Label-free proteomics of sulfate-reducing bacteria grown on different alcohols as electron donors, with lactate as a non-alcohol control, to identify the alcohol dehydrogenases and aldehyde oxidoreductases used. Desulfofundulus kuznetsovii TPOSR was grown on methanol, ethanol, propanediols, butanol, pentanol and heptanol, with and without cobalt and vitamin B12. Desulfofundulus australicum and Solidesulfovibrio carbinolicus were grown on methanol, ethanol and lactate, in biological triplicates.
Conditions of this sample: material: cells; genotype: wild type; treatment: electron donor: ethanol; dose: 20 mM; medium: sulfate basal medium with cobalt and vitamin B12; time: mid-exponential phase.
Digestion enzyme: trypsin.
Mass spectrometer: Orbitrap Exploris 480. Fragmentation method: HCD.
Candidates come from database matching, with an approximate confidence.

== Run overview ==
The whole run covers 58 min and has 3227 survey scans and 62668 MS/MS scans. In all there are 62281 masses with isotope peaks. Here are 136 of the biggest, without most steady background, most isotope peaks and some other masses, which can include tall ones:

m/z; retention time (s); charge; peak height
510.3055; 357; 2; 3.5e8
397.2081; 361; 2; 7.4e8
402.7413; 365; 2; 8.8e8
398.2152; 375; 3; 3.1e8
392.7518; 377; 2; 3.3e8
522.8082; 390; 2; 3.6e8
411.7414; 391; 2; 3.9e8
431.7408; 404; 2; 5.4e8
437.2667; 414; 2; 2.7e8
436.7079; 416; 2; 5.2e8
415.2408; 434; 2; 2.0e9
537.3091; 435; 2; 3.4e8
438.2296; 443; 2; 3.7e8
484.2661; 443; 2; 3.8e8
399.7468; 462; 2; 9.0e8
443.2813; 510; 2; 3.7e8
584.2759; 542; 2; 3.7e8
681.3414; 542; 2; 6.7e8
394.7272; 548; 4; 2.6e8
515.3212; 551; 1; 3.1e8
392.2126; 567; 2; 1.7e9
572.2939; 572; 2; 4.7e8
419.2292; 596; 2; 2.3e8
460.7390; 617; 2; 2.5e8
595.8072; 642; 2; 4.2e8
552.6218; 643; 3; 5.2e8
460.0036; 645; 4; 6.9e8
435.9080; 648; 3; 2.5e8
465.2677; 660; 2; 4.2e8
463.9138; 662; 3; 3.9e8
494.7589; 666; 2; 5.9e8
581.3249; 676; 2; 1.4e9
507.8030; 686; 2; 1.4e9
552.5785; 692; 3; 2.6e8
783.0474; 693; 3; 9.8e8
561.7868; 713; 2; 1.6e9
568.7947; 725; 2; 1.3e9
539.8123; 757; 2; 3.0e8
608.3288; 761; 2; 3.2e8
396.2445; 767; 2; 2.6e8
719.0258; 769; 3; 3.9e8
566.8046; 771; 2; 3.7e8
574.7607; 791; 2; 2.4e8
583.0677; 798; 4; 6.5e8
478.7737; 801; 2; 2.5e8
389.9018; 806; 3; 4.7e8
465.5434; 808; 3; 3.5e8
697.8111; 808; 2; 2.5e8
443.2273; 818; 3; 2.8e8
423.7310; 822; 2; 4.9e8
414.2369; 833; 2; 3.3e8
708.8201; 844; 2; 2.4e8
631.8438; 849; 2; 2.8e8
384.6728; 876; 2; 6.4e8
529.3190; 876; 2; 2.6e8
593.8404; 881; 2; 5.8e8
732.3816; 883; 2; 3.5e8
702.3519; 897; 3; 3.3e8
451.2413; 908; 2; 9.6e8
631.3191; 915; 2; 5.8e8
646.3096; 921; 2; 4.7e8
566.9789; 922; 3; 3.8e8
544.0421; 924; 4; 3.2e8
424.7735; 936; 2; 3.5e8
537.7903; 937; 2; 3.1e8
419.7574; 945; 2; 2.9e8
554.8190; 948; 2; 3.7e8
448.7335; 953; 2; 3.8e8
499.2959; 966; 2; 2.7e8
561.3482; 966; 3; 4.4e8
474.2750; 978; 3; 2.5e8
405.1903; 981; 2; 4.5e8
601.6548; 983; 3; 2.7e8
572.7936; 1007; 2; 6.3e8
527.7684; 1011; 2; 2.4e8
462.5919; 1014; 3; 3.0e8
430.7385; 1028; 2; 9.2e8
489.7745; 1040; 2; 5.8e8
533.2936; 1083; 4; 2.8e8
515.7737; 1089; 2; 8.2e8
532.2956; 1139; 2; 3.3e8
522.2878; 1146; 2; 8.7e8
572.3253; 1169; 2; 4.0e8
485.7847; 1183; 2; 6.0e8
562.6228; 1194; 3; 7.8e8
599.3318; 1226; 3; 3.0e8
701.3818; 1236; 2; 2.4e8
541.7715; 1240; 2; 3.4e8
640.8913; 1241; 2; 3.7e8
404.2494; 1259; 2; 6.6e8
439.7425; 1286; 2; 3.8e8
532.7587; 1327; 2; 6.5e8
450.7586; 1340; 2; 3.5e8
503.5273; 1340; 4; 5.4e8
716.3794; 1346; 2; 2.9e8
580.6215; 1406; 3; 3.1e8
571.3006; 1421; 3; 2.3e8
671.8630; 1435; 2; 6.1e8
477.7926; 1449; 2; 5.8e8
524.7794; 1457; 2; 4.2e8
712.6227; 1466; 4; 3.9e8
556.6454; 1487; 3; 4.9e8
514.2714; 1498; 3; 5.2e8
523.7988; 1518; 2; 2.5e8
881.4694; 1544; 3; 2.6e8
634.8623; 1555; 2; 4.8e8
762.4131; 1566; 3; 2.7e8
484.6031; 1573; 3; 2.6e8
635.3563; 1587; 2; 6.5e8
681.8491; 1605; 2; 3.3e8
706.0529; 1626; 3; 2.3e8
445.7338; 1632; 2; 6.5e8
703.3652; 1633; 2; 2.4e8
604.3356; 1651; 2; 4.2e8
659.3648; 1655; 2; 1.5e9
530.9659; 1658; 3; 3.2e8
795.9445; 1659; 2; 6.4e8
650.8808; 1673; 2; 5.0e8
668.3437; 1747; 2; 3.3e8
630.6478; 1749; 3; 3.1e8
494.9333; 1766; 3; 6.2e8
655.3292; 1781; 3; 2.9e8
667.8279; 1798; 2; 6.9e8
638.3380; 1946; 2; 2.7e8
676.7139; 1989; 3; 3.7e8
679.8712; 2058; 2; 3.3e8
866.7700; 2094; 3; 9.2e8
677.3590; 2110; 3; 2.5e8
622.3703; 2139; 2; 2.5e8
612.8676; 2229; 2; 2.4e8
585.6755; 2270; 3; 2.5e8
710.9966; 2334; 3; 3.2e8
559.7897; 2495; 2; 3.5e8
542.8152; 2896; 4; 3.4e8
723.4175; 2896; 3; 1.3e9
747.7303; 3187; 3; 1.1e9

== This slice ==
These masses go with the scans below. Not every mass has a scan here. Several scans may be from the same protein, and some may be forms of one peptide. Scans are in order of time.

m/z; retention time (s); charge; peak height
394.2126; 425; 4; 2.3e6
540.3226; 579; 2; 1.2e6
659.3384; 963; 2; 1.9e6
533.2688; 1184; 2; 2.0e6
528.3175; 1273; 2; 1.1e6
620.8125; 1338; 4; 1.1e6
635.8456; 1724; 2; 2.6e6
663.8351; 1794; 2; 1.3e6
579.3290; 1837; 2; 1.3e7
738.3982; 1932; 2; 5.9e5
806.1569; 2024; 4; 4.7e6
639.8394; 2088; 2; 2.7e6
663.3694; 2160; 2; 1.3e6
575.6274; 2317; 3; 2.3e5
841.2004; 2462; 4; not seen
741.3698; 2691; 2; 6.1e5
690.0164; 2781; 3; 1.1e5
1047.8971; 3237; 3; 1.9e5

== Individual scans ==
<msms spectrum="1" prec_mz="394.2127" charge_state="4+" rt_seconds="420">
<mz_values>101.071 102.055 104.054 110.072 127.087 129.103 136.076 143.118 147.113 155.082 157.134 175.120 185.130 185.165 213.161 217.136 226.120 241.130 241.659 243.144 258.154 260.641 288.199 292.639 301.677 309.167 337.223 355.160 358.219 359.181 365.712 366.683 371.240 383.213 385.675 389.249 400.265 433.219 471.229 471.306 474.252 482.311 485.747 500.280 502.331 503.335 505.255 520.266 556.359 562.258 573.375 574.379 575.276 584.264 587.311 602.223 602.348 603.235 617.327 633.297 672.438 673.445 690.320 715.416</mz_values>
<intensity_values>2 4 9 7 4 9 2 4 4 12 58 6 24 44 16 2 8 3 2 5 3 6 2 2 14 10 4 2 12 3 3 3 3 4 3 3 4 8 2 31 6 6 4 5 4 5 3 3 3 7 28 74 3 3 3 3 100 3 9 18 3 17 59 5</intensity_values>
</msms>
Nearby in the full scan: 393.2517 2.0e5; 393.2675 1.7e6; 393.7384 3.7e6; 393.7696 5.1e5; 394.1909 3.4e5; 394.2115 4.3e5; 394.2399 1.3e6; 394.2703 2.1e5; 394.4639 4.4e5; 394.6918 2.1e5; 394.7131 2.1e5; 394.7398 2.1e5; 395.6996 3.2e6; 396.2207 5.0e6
Annotated peaks: y5^2 309.17, y5 617.33, imm H 110.07, y1 175.12, y4^2 260.64, b4 500.28, y3 383.21, y8-17^2 485.75, imm E 102.06, b2-17 241.13, y6^2 365.71, b3 371.24, b5 587.31, b2 258.15, y4 520.27, imm Q 101.07
Leading candidate: TRIESQELPHHAR - 90%
Source protein: endopeptidase La (C3Y92_15605, A0A4P6HMW2, Solidesulfovibrio carbinolicus)

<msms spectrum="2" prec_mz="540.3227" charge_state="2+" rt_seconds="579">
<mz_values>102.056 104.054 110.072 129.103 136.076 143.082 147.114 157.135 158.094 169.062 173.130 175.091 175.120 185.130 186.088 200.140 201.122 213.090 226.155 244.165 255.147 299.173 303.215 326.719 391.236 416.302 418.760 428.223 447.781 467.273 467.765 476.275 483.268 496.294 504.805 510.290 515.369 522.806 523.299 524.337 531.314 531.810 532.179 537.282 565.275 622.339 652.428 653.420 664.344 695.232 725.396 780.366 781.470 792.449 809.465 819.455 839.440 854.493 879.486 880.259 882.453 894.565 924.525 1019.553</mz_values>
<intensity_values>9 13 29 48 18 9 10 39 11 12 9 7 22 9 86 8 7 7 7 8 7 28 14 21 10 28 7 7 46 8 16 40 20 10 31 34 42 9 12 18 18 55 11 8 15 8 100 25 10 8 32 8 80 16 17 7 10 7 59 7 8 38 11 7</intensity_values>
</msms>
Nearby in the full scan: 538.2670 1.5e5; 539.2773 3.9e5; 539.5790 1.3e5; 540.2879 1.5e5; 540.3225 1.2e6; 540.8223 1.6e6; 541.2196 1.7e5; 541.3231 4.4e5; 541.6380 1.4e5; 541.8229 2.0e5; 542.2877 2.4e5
Annotated peaks: y5 652.43, b2 186.09, y6 781.47, parent-17^2 531.81, y1-18 129.10, y7^2 447.78, y4 515.37, y7 894.57, y8^2 504.81, imm H 110.07, b3 299.17, y3 416.30, y5^2 326.72, parent-18^2 531.31, b5 565.28, y2 303.22, b2-17 169.06, a2 158.09, y1 147.11, b6 664.34, y8-17^2 496.29, y6^2 391.24, imm E 102.06, b8^2 467.27, a5 537.28
Leading candidate: ANLEHVLRK - 99%
Source protein: endopeptidase La (C3Y92_15605, A0A4P6HMW2, Solidesulfovibrio carbinolicus)

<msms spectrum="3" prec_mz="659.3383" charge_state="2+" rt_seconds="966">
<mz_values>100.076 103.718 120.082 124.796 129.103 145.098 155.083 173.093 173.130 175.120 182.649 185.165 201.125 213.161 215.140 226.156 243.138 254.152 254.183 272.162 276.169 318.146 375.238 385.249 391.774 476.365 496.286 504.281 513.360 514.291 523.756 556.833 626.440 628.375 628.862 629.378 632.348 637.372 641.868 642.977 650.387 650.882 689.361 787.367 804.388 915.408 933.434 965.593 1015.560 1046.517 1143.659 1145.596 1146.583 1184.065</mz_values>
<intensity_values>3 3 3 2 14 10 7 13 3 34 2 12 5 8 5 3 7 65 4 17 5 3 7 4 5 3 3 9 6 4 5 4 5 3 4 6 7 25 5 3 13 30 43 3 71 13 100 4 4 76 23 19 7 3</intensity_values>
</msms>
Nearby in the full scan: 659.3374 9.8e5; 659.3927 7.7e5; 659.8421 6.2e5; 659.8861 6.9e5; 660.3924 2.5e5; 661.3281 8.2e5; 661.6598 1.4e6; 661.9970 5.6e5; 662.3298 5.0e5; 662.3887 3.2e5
Annotated peaks: y8 933.43, y9 1046.52, y7 804.39, b3-18 254.15, y6 689.36, y1 175.12, y10 1145.60, b3 272.16, b2 173.09, int. VL-28 185.17, a2 145.10, y4 504.28, int. VL 213.16, int. LE 243.14, y3 375.24, b2-18 155.08, y5 632.35, int. LE-28 215.14, y2 276.17, int. TV 201.13, y9^2 523.76, b4 385.25, b5 514.29, int. TV-28 173.13, y7-17 787.37, b5-18 496.29
Leading candidate: ATVLEDGQEVTR - 99%
Source protein: Clp protease (C3Y92_17615, A0A4V0YR88, Solidesulfovibrio carbinolicus)

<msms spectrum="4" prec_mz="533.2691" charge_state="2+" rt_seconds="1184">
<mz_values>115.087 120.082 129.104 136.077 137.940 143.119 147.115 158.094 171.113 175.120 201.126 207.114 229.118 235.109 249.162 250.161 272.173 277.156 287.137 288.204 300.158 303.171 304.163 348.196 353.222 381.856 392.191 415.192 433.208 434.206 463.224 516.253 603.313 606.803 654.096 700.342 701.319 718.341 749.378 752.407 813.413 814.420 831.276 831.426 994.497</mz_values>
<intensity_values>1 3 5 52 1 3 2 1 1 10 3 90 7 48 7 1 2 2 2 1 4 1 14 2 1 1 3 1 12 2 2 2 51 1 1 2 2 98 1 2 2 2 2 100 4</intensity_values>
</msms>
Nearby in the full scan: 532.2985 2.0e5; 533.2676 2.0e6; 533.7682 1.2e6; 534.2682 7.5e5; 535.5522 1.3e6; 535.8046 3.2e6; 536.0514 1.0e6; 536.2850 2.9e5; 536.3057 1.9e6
Annotated peaks: y7 831.43, y6 718.34, a2 207.11, imm Y 136.08, y5 603.31, b2 235.11, y2 304.16, y3 433.21, y1 175.12, int. YL-28 249.16, int. LD 229.12, int. LDA 300.16, y8 994.50, int. LD-28 201.13, int. AV-28 143.12, y2-17 287.14, b4 463.22, y7-18 M+1 814.42, int. YL 277.16, b3 348.20, y7-18 813.41, y6-17 701.32, b5-18 516.25, y3-18 415.19, int. AV 171.11, y1-17 158.09
Leading candidate: AYLDAVEER - 99%
Source protein: ATPase AAA-type core domain-containing protein (C3Y92_03170, A0A4P6HIR0, Solidesulfovibrio carbinolicus)

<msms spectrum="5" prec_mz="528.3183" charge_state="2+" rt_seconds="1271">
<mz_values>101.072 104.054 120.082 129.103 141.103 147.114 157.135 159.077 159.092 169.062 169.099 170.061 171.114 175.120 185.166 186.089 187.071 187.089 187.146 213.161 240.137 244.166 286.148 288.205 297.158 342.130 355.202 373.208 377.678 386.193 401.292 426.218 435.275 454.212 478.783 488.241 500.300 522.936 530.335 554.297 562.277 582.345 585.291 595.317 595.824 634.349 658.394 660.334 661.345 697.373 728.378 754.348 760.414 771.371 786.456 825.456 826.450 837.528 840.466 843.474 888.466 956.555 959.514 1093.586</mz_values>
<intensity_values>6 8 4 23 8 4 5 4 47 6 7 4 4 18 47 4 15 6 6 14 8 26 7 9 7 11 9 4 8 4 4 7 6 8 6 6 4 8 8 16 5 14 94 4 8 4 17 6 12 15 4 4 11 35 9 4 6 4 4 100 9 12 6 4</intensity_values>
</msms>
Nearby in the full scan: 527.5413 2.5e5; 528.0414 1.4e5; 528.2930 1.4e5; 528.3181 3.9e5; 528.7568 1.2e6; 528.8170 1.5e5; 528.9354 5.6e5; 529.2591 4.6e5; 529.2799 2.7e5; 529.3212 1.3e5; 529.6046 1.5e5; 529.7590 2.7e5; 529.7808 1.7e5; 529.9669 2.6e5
Annotated peaks: y7 843.47, a2 185.17, y1 175.12, y5 658.39, b2 213.16, y8 956.56, y2 288.21, y6 786.46, y4 530.34, imm Q 101.07, y7-17 826.45, y8^2 478.78, y3 401.29, y7-18 825.46
Leading candidate: VLGQQELLR - 99%
Source protein: Clp protease (C3Y92_17615, A0A4V0YR88, Solidesulfovibrio carbinolicus)
Looks chimeric with: EGVWPDEPK (2+), giving y1 147.11, b2 187.07, y2 244.17, y3 373.21, y4 488.24, y5 585.29, y6 771.37

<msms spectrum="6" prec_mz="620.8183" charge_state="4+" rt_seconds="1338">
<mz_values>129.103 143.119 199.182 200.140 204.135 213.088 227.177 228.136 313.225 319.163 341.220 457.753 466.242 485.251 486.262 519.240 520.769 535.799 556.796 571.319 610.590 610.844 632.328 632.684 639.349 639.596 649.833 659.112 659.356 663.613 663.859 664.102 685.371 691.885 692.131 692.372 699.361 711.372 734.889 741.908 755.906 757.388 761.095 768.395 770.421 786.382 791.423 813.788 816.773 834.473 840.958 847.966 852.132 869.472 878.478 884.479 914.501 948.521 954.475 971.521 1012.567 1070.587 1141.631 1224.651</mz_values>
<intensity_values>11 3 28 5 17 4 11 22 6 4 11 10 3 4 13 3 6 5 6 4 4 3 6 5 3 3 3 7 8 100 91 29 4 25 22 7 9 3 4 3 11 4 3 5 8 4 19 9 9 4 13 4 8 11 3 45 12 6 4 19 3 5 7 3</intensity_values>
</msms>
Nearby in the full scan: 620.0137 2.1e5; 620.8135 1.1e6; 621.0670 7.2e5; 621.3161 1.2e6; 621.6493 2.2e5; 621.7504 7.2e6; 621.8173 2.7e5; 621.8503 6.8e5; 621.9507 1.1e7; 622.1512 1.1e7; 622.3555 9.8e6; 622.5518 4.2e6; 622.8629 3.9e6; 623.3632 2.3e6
Annotated peaks: b9^2 520.77, b12-18^2 632.33, y10 954.48, b8^2 485.25, y8 786.38, b14-18^2 711.37, b11 1224.65
Leading candidate: RHETVFAQALAGTGSPAAGRPDAEA - 60%; or something else - 40%
Source protein: Glycosyl transferase (C3Y92_18795, A0A4P6HPF3, Solidesulfovibrio carbinolicus), if the peptide is right

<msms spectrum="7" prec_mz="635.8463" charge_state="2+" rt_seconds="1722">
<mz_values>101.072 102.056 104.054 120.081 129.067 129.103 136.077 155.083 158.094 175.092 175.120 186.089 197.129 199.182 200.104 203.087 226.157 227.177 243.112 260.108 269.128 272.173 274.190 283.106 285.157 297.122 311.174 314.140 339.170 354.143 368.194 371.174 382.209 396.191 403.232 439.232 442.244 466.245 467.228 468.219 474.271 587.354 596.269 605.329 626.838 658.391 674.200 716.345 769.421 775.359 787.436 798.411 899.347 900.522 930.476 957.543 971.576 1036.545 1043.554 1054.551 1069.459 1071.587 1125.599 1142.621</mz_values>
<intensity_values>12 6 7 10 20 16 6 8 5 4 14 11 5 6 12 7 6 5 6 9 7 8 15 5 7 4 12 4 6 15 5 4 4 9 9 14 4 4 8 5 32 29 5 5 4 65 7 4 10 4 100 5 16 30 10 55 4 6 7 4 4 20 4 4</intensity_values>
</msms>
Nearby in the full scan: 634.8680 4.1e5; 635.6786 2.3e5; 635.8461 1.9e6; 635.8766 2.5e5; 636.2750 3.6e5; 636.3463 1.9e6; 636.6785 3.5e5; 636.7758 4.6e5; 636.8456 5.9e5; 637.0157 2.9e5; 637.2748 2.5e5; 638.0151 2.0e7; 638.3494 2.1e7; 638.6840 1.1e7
Annotated peaks: y7 787.44, y6 658.39, y9 957.54, y4 474.27, y8 900.52, y5 587.35, b2 129.07, y10 1071.59, b5-17 354.14, y2 274.19, y1 175.12, a2 101.07, b3 200.10, int. AN 186.09, y7-18 769.42, y3 403.23, b6-17 467.23, int. NGL 285.16, imm E 102.06, int. ANG 243.11, y1-17 158.09, b7-17 596.27, y10-17 1054.55, y11-17 1125.60, b5 371.17, y11 1142.62, b6-18 466.25, parent-18^2 626.84, b4-17 297.12
Leading candidate: GAANGLEALAEVR - 99%
Source protein: endopeptidase La (C3Y92_15605, A0A4P6HMW2, Solidesulfovibrio carbinolicus)

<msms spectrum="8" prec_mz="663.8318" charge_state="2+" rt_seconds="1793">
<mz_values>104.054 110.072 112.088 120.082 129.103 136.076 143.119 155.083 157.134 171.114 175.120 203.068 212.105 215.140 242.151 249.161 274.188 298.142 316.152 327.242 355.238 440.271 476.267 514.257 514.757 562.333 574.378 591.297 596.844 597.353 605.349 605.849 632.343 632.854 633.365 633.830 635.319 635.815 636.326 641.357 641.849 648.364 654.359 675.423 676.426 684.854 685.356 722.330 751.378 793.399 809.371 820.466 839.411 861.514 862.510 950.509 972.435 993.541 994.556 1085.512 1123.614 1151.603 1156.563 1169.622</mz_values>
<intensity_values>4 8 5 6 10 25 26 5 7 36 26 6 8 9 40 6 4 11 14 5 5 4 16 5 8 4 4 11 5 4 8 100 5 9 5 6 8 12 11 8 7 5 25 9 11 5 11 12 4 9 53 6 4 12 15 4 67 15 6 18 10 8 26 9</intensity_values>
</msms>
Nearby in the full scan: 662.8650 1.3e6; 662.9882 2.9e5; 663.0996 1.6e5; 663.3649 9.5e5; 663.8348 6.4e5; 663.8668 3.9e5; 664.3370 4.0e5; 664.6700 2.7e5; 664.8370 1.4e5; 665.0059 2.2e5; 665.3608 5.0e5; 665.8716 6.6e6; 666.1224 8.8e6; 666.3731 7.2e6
Annotated peaks: y8 972.44, y7 809.37, b3 242.15, b2 171.11, y10 1156.56, y1 175.12, a2 143.12, imm Y 136.08, y9 1085.51, y4 476.27, y6 722.33, y5 591.30, a4 327.24, imm R-17 112.09, b4 355.24, imm M 104.05, y2 274.19
Leading candidate: AVALYSMDAMVR - 90%
Source protein: Glycosyl transferase (C3Y92_18795, A0A4P6HPF3, Solidesulfovibrio carbinolicus)

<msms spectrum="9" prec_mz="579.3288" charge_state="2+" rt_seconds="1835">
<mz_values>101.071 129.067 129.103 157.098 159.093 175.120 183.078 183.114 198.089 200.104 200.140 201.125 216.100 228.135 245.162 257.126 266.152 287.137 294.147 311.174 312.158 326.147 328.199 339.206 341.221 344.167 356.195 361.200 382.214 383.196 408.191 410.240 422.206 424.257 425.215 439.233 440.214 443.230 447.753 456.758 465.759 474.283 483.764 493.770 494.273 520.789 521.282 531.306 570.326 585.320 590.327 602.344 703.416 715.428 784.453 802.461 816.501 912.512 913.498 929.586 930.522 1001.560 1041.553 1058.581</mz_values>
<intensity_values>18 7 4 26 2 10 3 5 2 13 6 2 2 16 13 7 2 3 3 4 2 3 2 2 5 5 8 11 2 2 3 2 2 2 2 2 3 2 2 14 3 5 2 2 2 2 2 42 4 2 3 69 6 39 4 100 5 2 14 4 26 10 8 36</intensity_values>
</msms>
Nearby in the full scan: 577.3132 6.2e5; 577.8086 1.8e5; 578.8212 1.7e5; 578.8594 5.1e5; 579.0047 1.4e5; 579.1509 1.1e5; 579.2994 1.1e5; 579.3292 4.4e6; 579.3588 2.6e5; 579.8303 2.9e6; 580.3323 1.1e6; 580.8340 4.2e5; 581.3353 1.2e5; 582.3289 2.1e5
Annotated peaks: y7 802.46, y5 602.34, y4 531.31, y6 715.43, y10 1058.58, y8 930.52, b2 157.10, imm Q 101.07, b3 228.14, y8-17 913.50, y8-18^2 456.76, int. AQ 200.10, y2 361.20, y9 1001.56, y1 175.12, y10-17 1041.55, b4 356.20, int. GAQ 257.13, int. GA 129.07, a3 200.14, int. SL-18 183.11, y3 474.28, a2 129.10, y7-18 784.45, parent-18^2 570.33, int. AQS 287.14, y8^2 465.76, y10-18^2 520.79, a4 328.20, int. SL 201.13, int. QS 216.10, y8-18 912.51, int. QS-18 198.09, b5 443.23, b5-18 425.22, imm W 159.09, y5-17 585.32, y10-17^2 521.28
Leading candidate: VGAQSLAGLWR - 99%
Source protein: Glycosyl transferase (C3Y92_18795, A0A4P6HPF3, Solidesulfovibrio carbinolicus)

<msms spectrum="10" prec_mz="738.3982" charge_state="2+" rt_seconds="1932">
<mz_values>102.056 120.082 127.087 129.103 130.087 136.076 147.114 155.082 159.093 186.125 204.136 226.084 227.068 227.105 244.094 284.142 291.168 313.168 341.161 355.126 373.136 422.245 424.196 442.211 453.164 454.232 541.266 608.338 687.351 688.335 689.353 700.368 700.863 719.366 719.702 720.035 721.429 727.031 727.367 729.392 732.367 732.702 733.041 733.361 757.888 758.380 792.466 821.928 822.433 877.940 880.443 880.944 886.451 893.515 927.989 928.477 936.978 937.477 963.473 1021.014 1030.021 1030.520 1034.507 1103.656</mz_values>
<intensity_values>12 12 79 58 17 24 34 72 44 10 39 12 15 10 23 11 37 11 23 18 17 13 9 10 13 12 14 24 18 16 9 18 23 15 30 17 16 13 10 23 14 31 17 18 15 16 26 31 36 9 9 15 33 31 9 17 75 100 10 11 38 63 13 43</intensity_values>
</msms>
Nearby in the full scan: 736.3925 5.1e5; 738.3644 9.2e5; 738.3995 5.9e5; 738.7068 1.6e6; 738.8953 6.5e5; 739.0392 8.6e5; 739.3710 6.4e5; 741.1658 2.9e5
Annotated peaks: b9-18 937.48, y1-18 129.10, y11 1103.66, y1 147.11, y9 893.52, y8 792.47, y6 608.34, parent-18^2 729.39, b2 244.09, b3-18 355.13, b3 373.14, y1-17 130.09, y7 721.43, b2-17 227.07, y4 422.25, b4-17 453.16, imm F 120.08, imm E 102.06, b2-18 226.08
Leading candidate: QDEPLTAISVAGFK - 95%
Source protein: ATPase AAA-type core domain-containing protein (C3Y92_03170, A0A4P6HIR0, Solidesulfovibrio carbinolicus)
Looks chimeric with: GPWTEKDEAIREIFSYSGK (3+), giving b2 155.08, y2 204.14, y3 291.17, b3 341.16, b4 442.21, y4 454.23, y5 541.27, y6 688.34

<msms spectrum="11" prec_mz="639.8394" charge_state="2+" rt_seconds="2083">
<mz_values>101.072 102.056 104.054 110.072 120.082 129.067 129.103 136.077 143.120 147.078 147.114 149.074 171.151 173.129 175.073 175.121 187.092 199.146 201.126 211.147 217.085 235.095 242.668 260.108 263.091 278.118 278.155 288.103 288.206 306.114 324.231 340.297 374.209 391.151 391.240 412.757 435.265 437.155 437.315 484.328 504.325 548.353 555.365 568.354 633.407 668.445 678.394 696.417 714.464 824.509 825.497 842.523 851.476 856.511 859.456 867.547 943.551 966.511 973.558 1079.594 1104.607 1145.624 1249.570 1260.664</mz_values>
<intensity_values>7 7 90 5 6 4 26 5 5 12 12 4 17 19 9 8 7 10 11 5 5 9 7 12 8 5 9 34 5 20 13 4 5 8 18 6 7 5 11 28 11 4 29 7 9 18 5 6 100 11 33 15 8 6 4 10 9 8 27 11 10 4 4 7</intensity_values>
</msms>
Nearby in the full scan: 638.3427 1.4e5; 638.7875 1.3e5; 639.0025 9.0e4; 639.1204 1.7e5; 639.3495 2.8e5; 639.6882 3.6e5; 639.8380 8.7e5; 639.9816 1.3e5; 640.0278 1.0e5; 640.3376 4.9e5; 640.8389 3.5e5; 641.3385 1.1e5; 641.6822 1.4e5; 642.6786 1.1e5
Annotated peaks: y6 714.46, imm M 104.05, b3-18 288.10, y7-17 825.50, y8 973.56, y1-18 129.10, b3 306.11, y3 391.24, y7 842.52, int. PLL 324.23, int. MQ 260.11, y1 147.11, a2 147.08, int. PLLL 437.32, y4 504.33, y9 1104.61, b2 175.07, y2 278.16, int. MM-28 235.10, int. MM 263.09, int. MMQ 391.15, imm Q 101.07, int. PLLLM 568.35, a3 278.12, y3-17 374.21, b4 437.16, int. PL 211.15
Leading candidate: SSMMQPLLLMK - 99%
Source protein: ATPase AAA-type core domain-containing protein (C3Y92_03170, A0A4P6HIR0, Solidesulfovibrio carbinolicus)
Looks chimeric with: VVSEIKDAMSGMLAPVIR (3+), giving y1 175.12, b2 199.15, y2 288.21, y4 484.33, y5 555.37, y6 668.45, y8 856.51, y9 943.55, y11 1145.62

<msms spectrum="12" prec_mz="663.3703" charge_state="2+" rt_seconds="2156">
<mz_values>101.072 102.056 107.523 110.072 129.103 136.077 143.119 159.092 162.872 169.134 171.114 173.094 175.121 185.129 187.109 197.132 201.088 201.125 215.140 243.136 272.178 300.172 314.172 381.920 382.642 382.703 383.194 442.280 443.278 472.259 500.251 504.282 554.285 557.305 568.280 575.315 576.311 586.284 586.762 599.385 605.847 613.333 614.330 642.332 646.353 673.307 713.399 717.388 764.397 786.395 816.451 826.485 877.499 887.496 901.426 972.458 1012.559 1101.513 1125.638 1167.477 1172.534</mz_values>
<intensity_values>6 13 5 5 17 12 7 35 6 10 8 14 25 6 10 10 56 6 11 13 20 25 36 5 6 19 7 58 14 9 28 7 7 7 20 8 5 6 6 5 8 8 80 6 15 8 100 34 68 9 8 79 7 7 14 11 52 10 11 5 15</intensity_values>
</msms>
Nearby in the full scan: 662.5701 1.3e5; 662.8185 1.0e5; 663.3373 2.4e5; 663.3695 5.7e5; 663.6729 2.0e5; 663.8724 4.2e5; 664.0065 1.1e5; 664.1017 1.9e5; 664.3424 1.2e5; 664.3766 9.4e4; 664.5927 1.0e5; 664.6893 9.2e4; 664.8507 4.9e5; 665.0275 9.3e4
Annotated peaks: y7 713.40, y6 614.33, y8 826.49, y4 442.28, b2 201.09, y9 1012.56, b3 314.17, imm W 159.09, b4 500.25, y1 175.12, int. LW 300.17, int. LW-28 272.18, a2 173.09, int. EL 243.14, imm E 102.06, y10 1125.64, int. EL-28 215.14, a4 472.26, b5 613.33, int. DGPL 383.19, y5 557.31
Leading candidate: AELWLVGDGPLR - 99%
Source protein: Glycosyl transferase (C3Y92_18795, A0A4P6HPF3, Solidesulfovibrio carbinolicus)

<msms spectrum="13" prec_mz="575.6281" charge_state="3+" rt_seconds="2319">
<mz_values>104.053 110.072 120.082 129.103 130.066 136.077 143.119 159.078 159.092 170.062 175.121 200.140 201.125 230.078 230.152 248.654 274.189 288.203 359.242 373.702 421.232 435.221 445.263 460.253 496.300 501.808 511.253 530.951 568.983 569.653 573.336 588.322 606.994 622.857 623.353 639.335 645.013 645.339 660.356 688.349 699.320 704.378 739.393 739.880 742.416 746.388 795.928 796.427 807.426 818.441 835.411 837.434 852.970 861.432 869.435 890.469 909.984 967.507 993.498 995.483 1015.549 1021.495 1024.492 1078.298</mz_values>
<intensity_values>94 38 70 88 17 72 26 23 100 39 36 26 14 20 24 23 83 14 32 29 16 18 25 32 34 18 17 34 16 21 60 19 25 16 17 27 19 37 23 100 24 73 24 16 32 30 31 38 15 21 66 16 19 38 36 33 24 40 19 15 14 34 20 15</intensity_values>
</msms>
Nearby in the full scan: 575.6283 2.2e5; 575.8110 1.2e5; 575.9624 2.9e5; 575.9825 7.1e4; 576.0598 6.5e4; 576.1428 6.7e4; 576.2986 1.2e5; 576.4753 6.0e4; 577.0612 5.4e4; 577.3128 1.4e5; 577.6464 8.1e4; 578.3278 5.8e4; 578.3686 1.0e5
Annotated peaks: b6 688.35, imm W 159.09, imm M 104.05, y2 274.19, y6 704.38, imm F 120.08, b7 835.41, y5 573.34, y1 175.12, b8 1021.50, y7 890.47, y4 460.25, a8 993.50, b8^2 511.25
Leading candidate: SRFAPEFWMLADVR - 99%
Source protein: Glycosyl transferase (C3Y92_18795, A0A4P6HPF3, Solidesulfovibrio carbinolicus)

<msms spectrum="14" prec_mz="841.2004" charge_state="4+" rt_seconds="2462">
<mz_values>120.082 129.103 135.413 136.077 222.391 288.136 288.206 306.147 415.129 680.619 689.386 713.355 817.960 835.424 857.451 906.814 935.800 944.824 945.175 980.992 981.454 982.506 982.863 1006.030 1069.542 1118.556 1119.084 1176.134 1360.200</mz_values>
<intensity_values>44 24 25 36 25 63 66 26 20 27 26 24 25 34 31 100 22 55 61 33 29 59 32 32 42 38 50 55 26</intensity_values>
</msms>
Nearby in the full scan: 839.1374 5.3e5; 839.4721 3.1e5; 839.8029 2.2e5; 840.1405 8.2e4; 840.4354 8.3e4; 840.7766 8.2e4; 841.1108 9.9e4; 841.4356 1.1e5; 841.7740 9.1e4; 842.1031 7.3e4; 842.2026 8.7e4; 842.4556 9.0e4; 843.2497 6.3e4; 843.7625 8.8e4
Annotated peaks: nothing assigned
Leading candidate: unknown

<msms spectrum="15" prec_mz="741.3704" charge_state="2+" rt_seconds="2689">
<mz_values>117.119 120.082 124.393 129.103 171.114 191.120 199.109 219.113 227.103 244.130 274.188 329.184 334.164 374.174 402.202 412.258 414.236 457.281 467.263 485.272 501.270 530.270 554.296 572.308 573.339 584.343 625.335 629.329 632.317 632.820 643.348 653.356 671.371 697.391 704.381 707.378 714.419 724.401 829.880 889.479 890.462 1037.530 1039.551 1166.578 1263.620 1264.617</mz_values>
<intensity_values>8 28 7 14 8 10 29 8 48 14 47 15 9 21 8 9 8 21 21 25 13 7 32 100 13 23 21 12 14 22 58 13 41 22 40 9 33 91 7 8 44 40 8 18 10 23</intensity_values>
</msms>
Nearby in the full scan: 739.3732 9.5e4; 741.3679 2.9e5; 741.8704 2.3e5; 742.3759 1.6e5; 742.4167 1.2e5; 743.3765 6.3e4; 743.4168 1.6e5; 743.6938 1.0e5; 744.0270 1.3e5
Against scan 13, this peptide measures about 243.14 Da lighter. Recurring here: scan 13's y2, y5, y6 and y7.
Annotated peaks: y2 274.19, y7 890.46, y8 1037.53, y6 704.38, imm F 120.08, y10^2 M+1 632.82, int. PEF 374.17, y9 1166.58, y10^2 632.32, y5 573.34, a2 191.12, y10 1263.62, b2 219.11
Leading candidate: FAPEFWMLADVR - 99%
Source protein: Glycosyl transferase (C3Y92_18795, A0A4P6HPF3, Solidesulfovibrio carbinolicus)

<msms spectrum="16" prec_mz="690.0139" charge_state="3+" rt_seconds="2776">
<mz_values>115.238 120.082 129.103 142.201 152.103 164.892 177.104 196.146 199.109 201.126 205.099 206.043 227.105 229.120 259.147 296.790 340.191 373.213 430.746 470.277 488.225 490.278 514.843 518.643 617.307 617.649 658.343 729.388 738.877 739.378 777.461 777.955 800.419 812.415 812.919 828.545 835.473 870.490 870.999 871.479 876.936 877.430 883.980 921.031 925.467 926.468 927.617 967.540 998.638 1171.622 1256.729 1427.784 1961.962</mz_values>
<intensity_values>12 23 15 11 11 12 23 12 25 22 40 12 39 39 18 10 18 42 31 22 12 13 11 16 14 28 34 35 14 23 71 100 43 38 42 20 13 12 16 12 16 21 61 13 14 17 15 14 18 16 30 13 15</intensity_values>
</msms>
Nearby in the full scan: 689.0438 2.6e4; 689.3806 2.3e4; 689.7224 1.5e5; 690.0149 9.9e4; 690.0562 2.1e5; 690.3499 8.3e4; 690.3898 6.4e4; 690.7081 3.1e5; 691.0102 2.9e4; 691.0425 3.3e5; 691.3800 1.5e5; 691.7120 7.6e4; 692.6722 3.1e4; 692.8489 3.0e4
Annotated peaks: y13^2 M+1 812.92, y13^2 812.42, y7^2 430.75, imm F 120.08, y12^2 M+1 739.38, y14^2 876.94, y15^2 925.47, y12^2 738.88, y15^3 617.31, y4 490.28
Leading candidate: FAPEFWMLADVRDFAPR - 90%
Source protein: Glycosyl transferase (C3Y92_18795, A0A4P6HPF3, Solidesulfovibrio carbinolicus)
Looks chimeric with: GFVPELVKDWVAAGLDPEK (3+), giving b2 205.10, y3 373.21, y6 658.34, y7 729.39, y8 800.42, b10 1171.62

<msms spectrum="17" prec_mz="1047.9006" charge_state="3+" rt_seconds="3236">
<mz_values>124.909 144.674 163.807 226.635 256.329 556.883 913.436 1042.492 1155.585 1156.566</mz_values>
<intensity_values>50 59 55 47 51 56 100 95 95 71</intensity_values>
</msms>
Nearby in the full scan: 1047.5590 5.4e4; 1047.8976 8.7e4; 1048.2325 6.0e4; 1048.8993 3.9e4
Annotated peaks: y7 913.44, y8 1042.49, y9 1155.59
Leading candidate: VSGKPNVEGITTQYALLTLLEGEEFLYR at M+1 - 60%; or something else - 40%
Source protein: Clp protease (C3Y92_17615, A0A4V0YR88, Solidesulfovibrio carbinolicus), if the peptide is right

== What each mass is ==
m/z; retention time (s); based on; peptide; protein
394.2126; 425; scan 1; TRIESQELPHHAR; endopeptidase La (A0A4P6HMW2)
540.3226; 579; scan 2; ANLEHVLRK; endopeptidase La (A0A4P6HMW2)
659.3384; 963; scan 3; ATVLEDGQEVTR; Clp protease (A0A4V0YR88)
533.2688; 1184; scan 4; AYLDAVEER; ATPase AAA-type core domain-containing protein (A0A4P6HIR0)
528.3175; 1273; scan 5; VLGQQELLR; Clp protease (A0A4V0YR88)
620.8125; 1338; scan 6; RHETVFAQALAGTGSPAAGRPDAEA (uncertain); Glycosyl transferase (A0A4P6HPF3), if the peptide is right
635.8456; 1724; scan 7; GAANGLEALAEVR; endopeptidase La (A0A4P6HMW2)
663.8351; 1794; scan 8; AVALYSMDAMVR; Glycosyl transferase (A0A4P6HPF3)
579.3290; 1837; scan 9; VGAQSLAGLWR; Glycosyl transferase (A0A4P6HPF3)
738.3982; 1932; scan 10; QDEPLTAISVAGFK; ATPase AAA-type core domain-containing protein (A0A4P6HIR0)
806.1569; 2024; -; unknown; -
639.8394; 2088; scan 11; SSMMQPLLLMK; ATPase AAA-type core domain-containing protein (A0A4P6HIR0)
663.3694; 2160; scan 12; AELWLVGDGPLR; Glycosyl transferase (A0A4P6HPF3)
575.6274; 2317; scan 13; SRFAPEFWMLADVR; Glycosyl transferase (A0A4P6HPF3)
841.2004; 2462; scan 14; unknown; -
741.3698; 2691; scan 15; FAPEFWMLADVR; Glycosyl transferase (A0A4P6HPF3)
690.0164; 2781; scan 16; FAPEFWMLADVRDFAPR; Glycosyl transferase (A0A4P6HPF3)
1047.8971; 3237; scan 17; VSGKPNVEGITTQYALLTLLEGEEFLYR at M+1 (uncertain); Clp protease (A0A4V0YR88), if the peptide is right

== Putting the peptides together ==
- Scans 1, 2 and 7: 3 peptides of endopeptidase La (C3Y92_15605, A0A4P6HMW2, Solidesulfovibrio carbinolicus). These scans cover residues 25-37, 131-139 and 146-158 of its 669 residues.
- Scans 3 and 5: 2 peptides of Clp protease (C3Y92_17615, A0A4V0YR88, Solidesulfovibrio carbinolicus). These scans cover residues 18-26 and 168-179 of its 372 residues. Scan 17 may belong here too.
- Scans 4, 10 and 11: 3 peptides of ATPase AAA-type core domain-containing protein (C3Y92_03170, A0A4P6HIR0, Solidesulfovibrio carbinolicus). These scans cover residues 11-24, 49-59 and 427-435 of its 441 residues.
- Scans 8, 9, 12, 13, 15 and 16: 6 peptides of Glycosyl transferase (C3Y92_18795, A0A4P6HPF3, Solidesulfovibrio carbinolicus). These scans cover residues 35-53, 70-80, 214-225 and 337-348 of its 373 residues. Scan 6 may belong here too.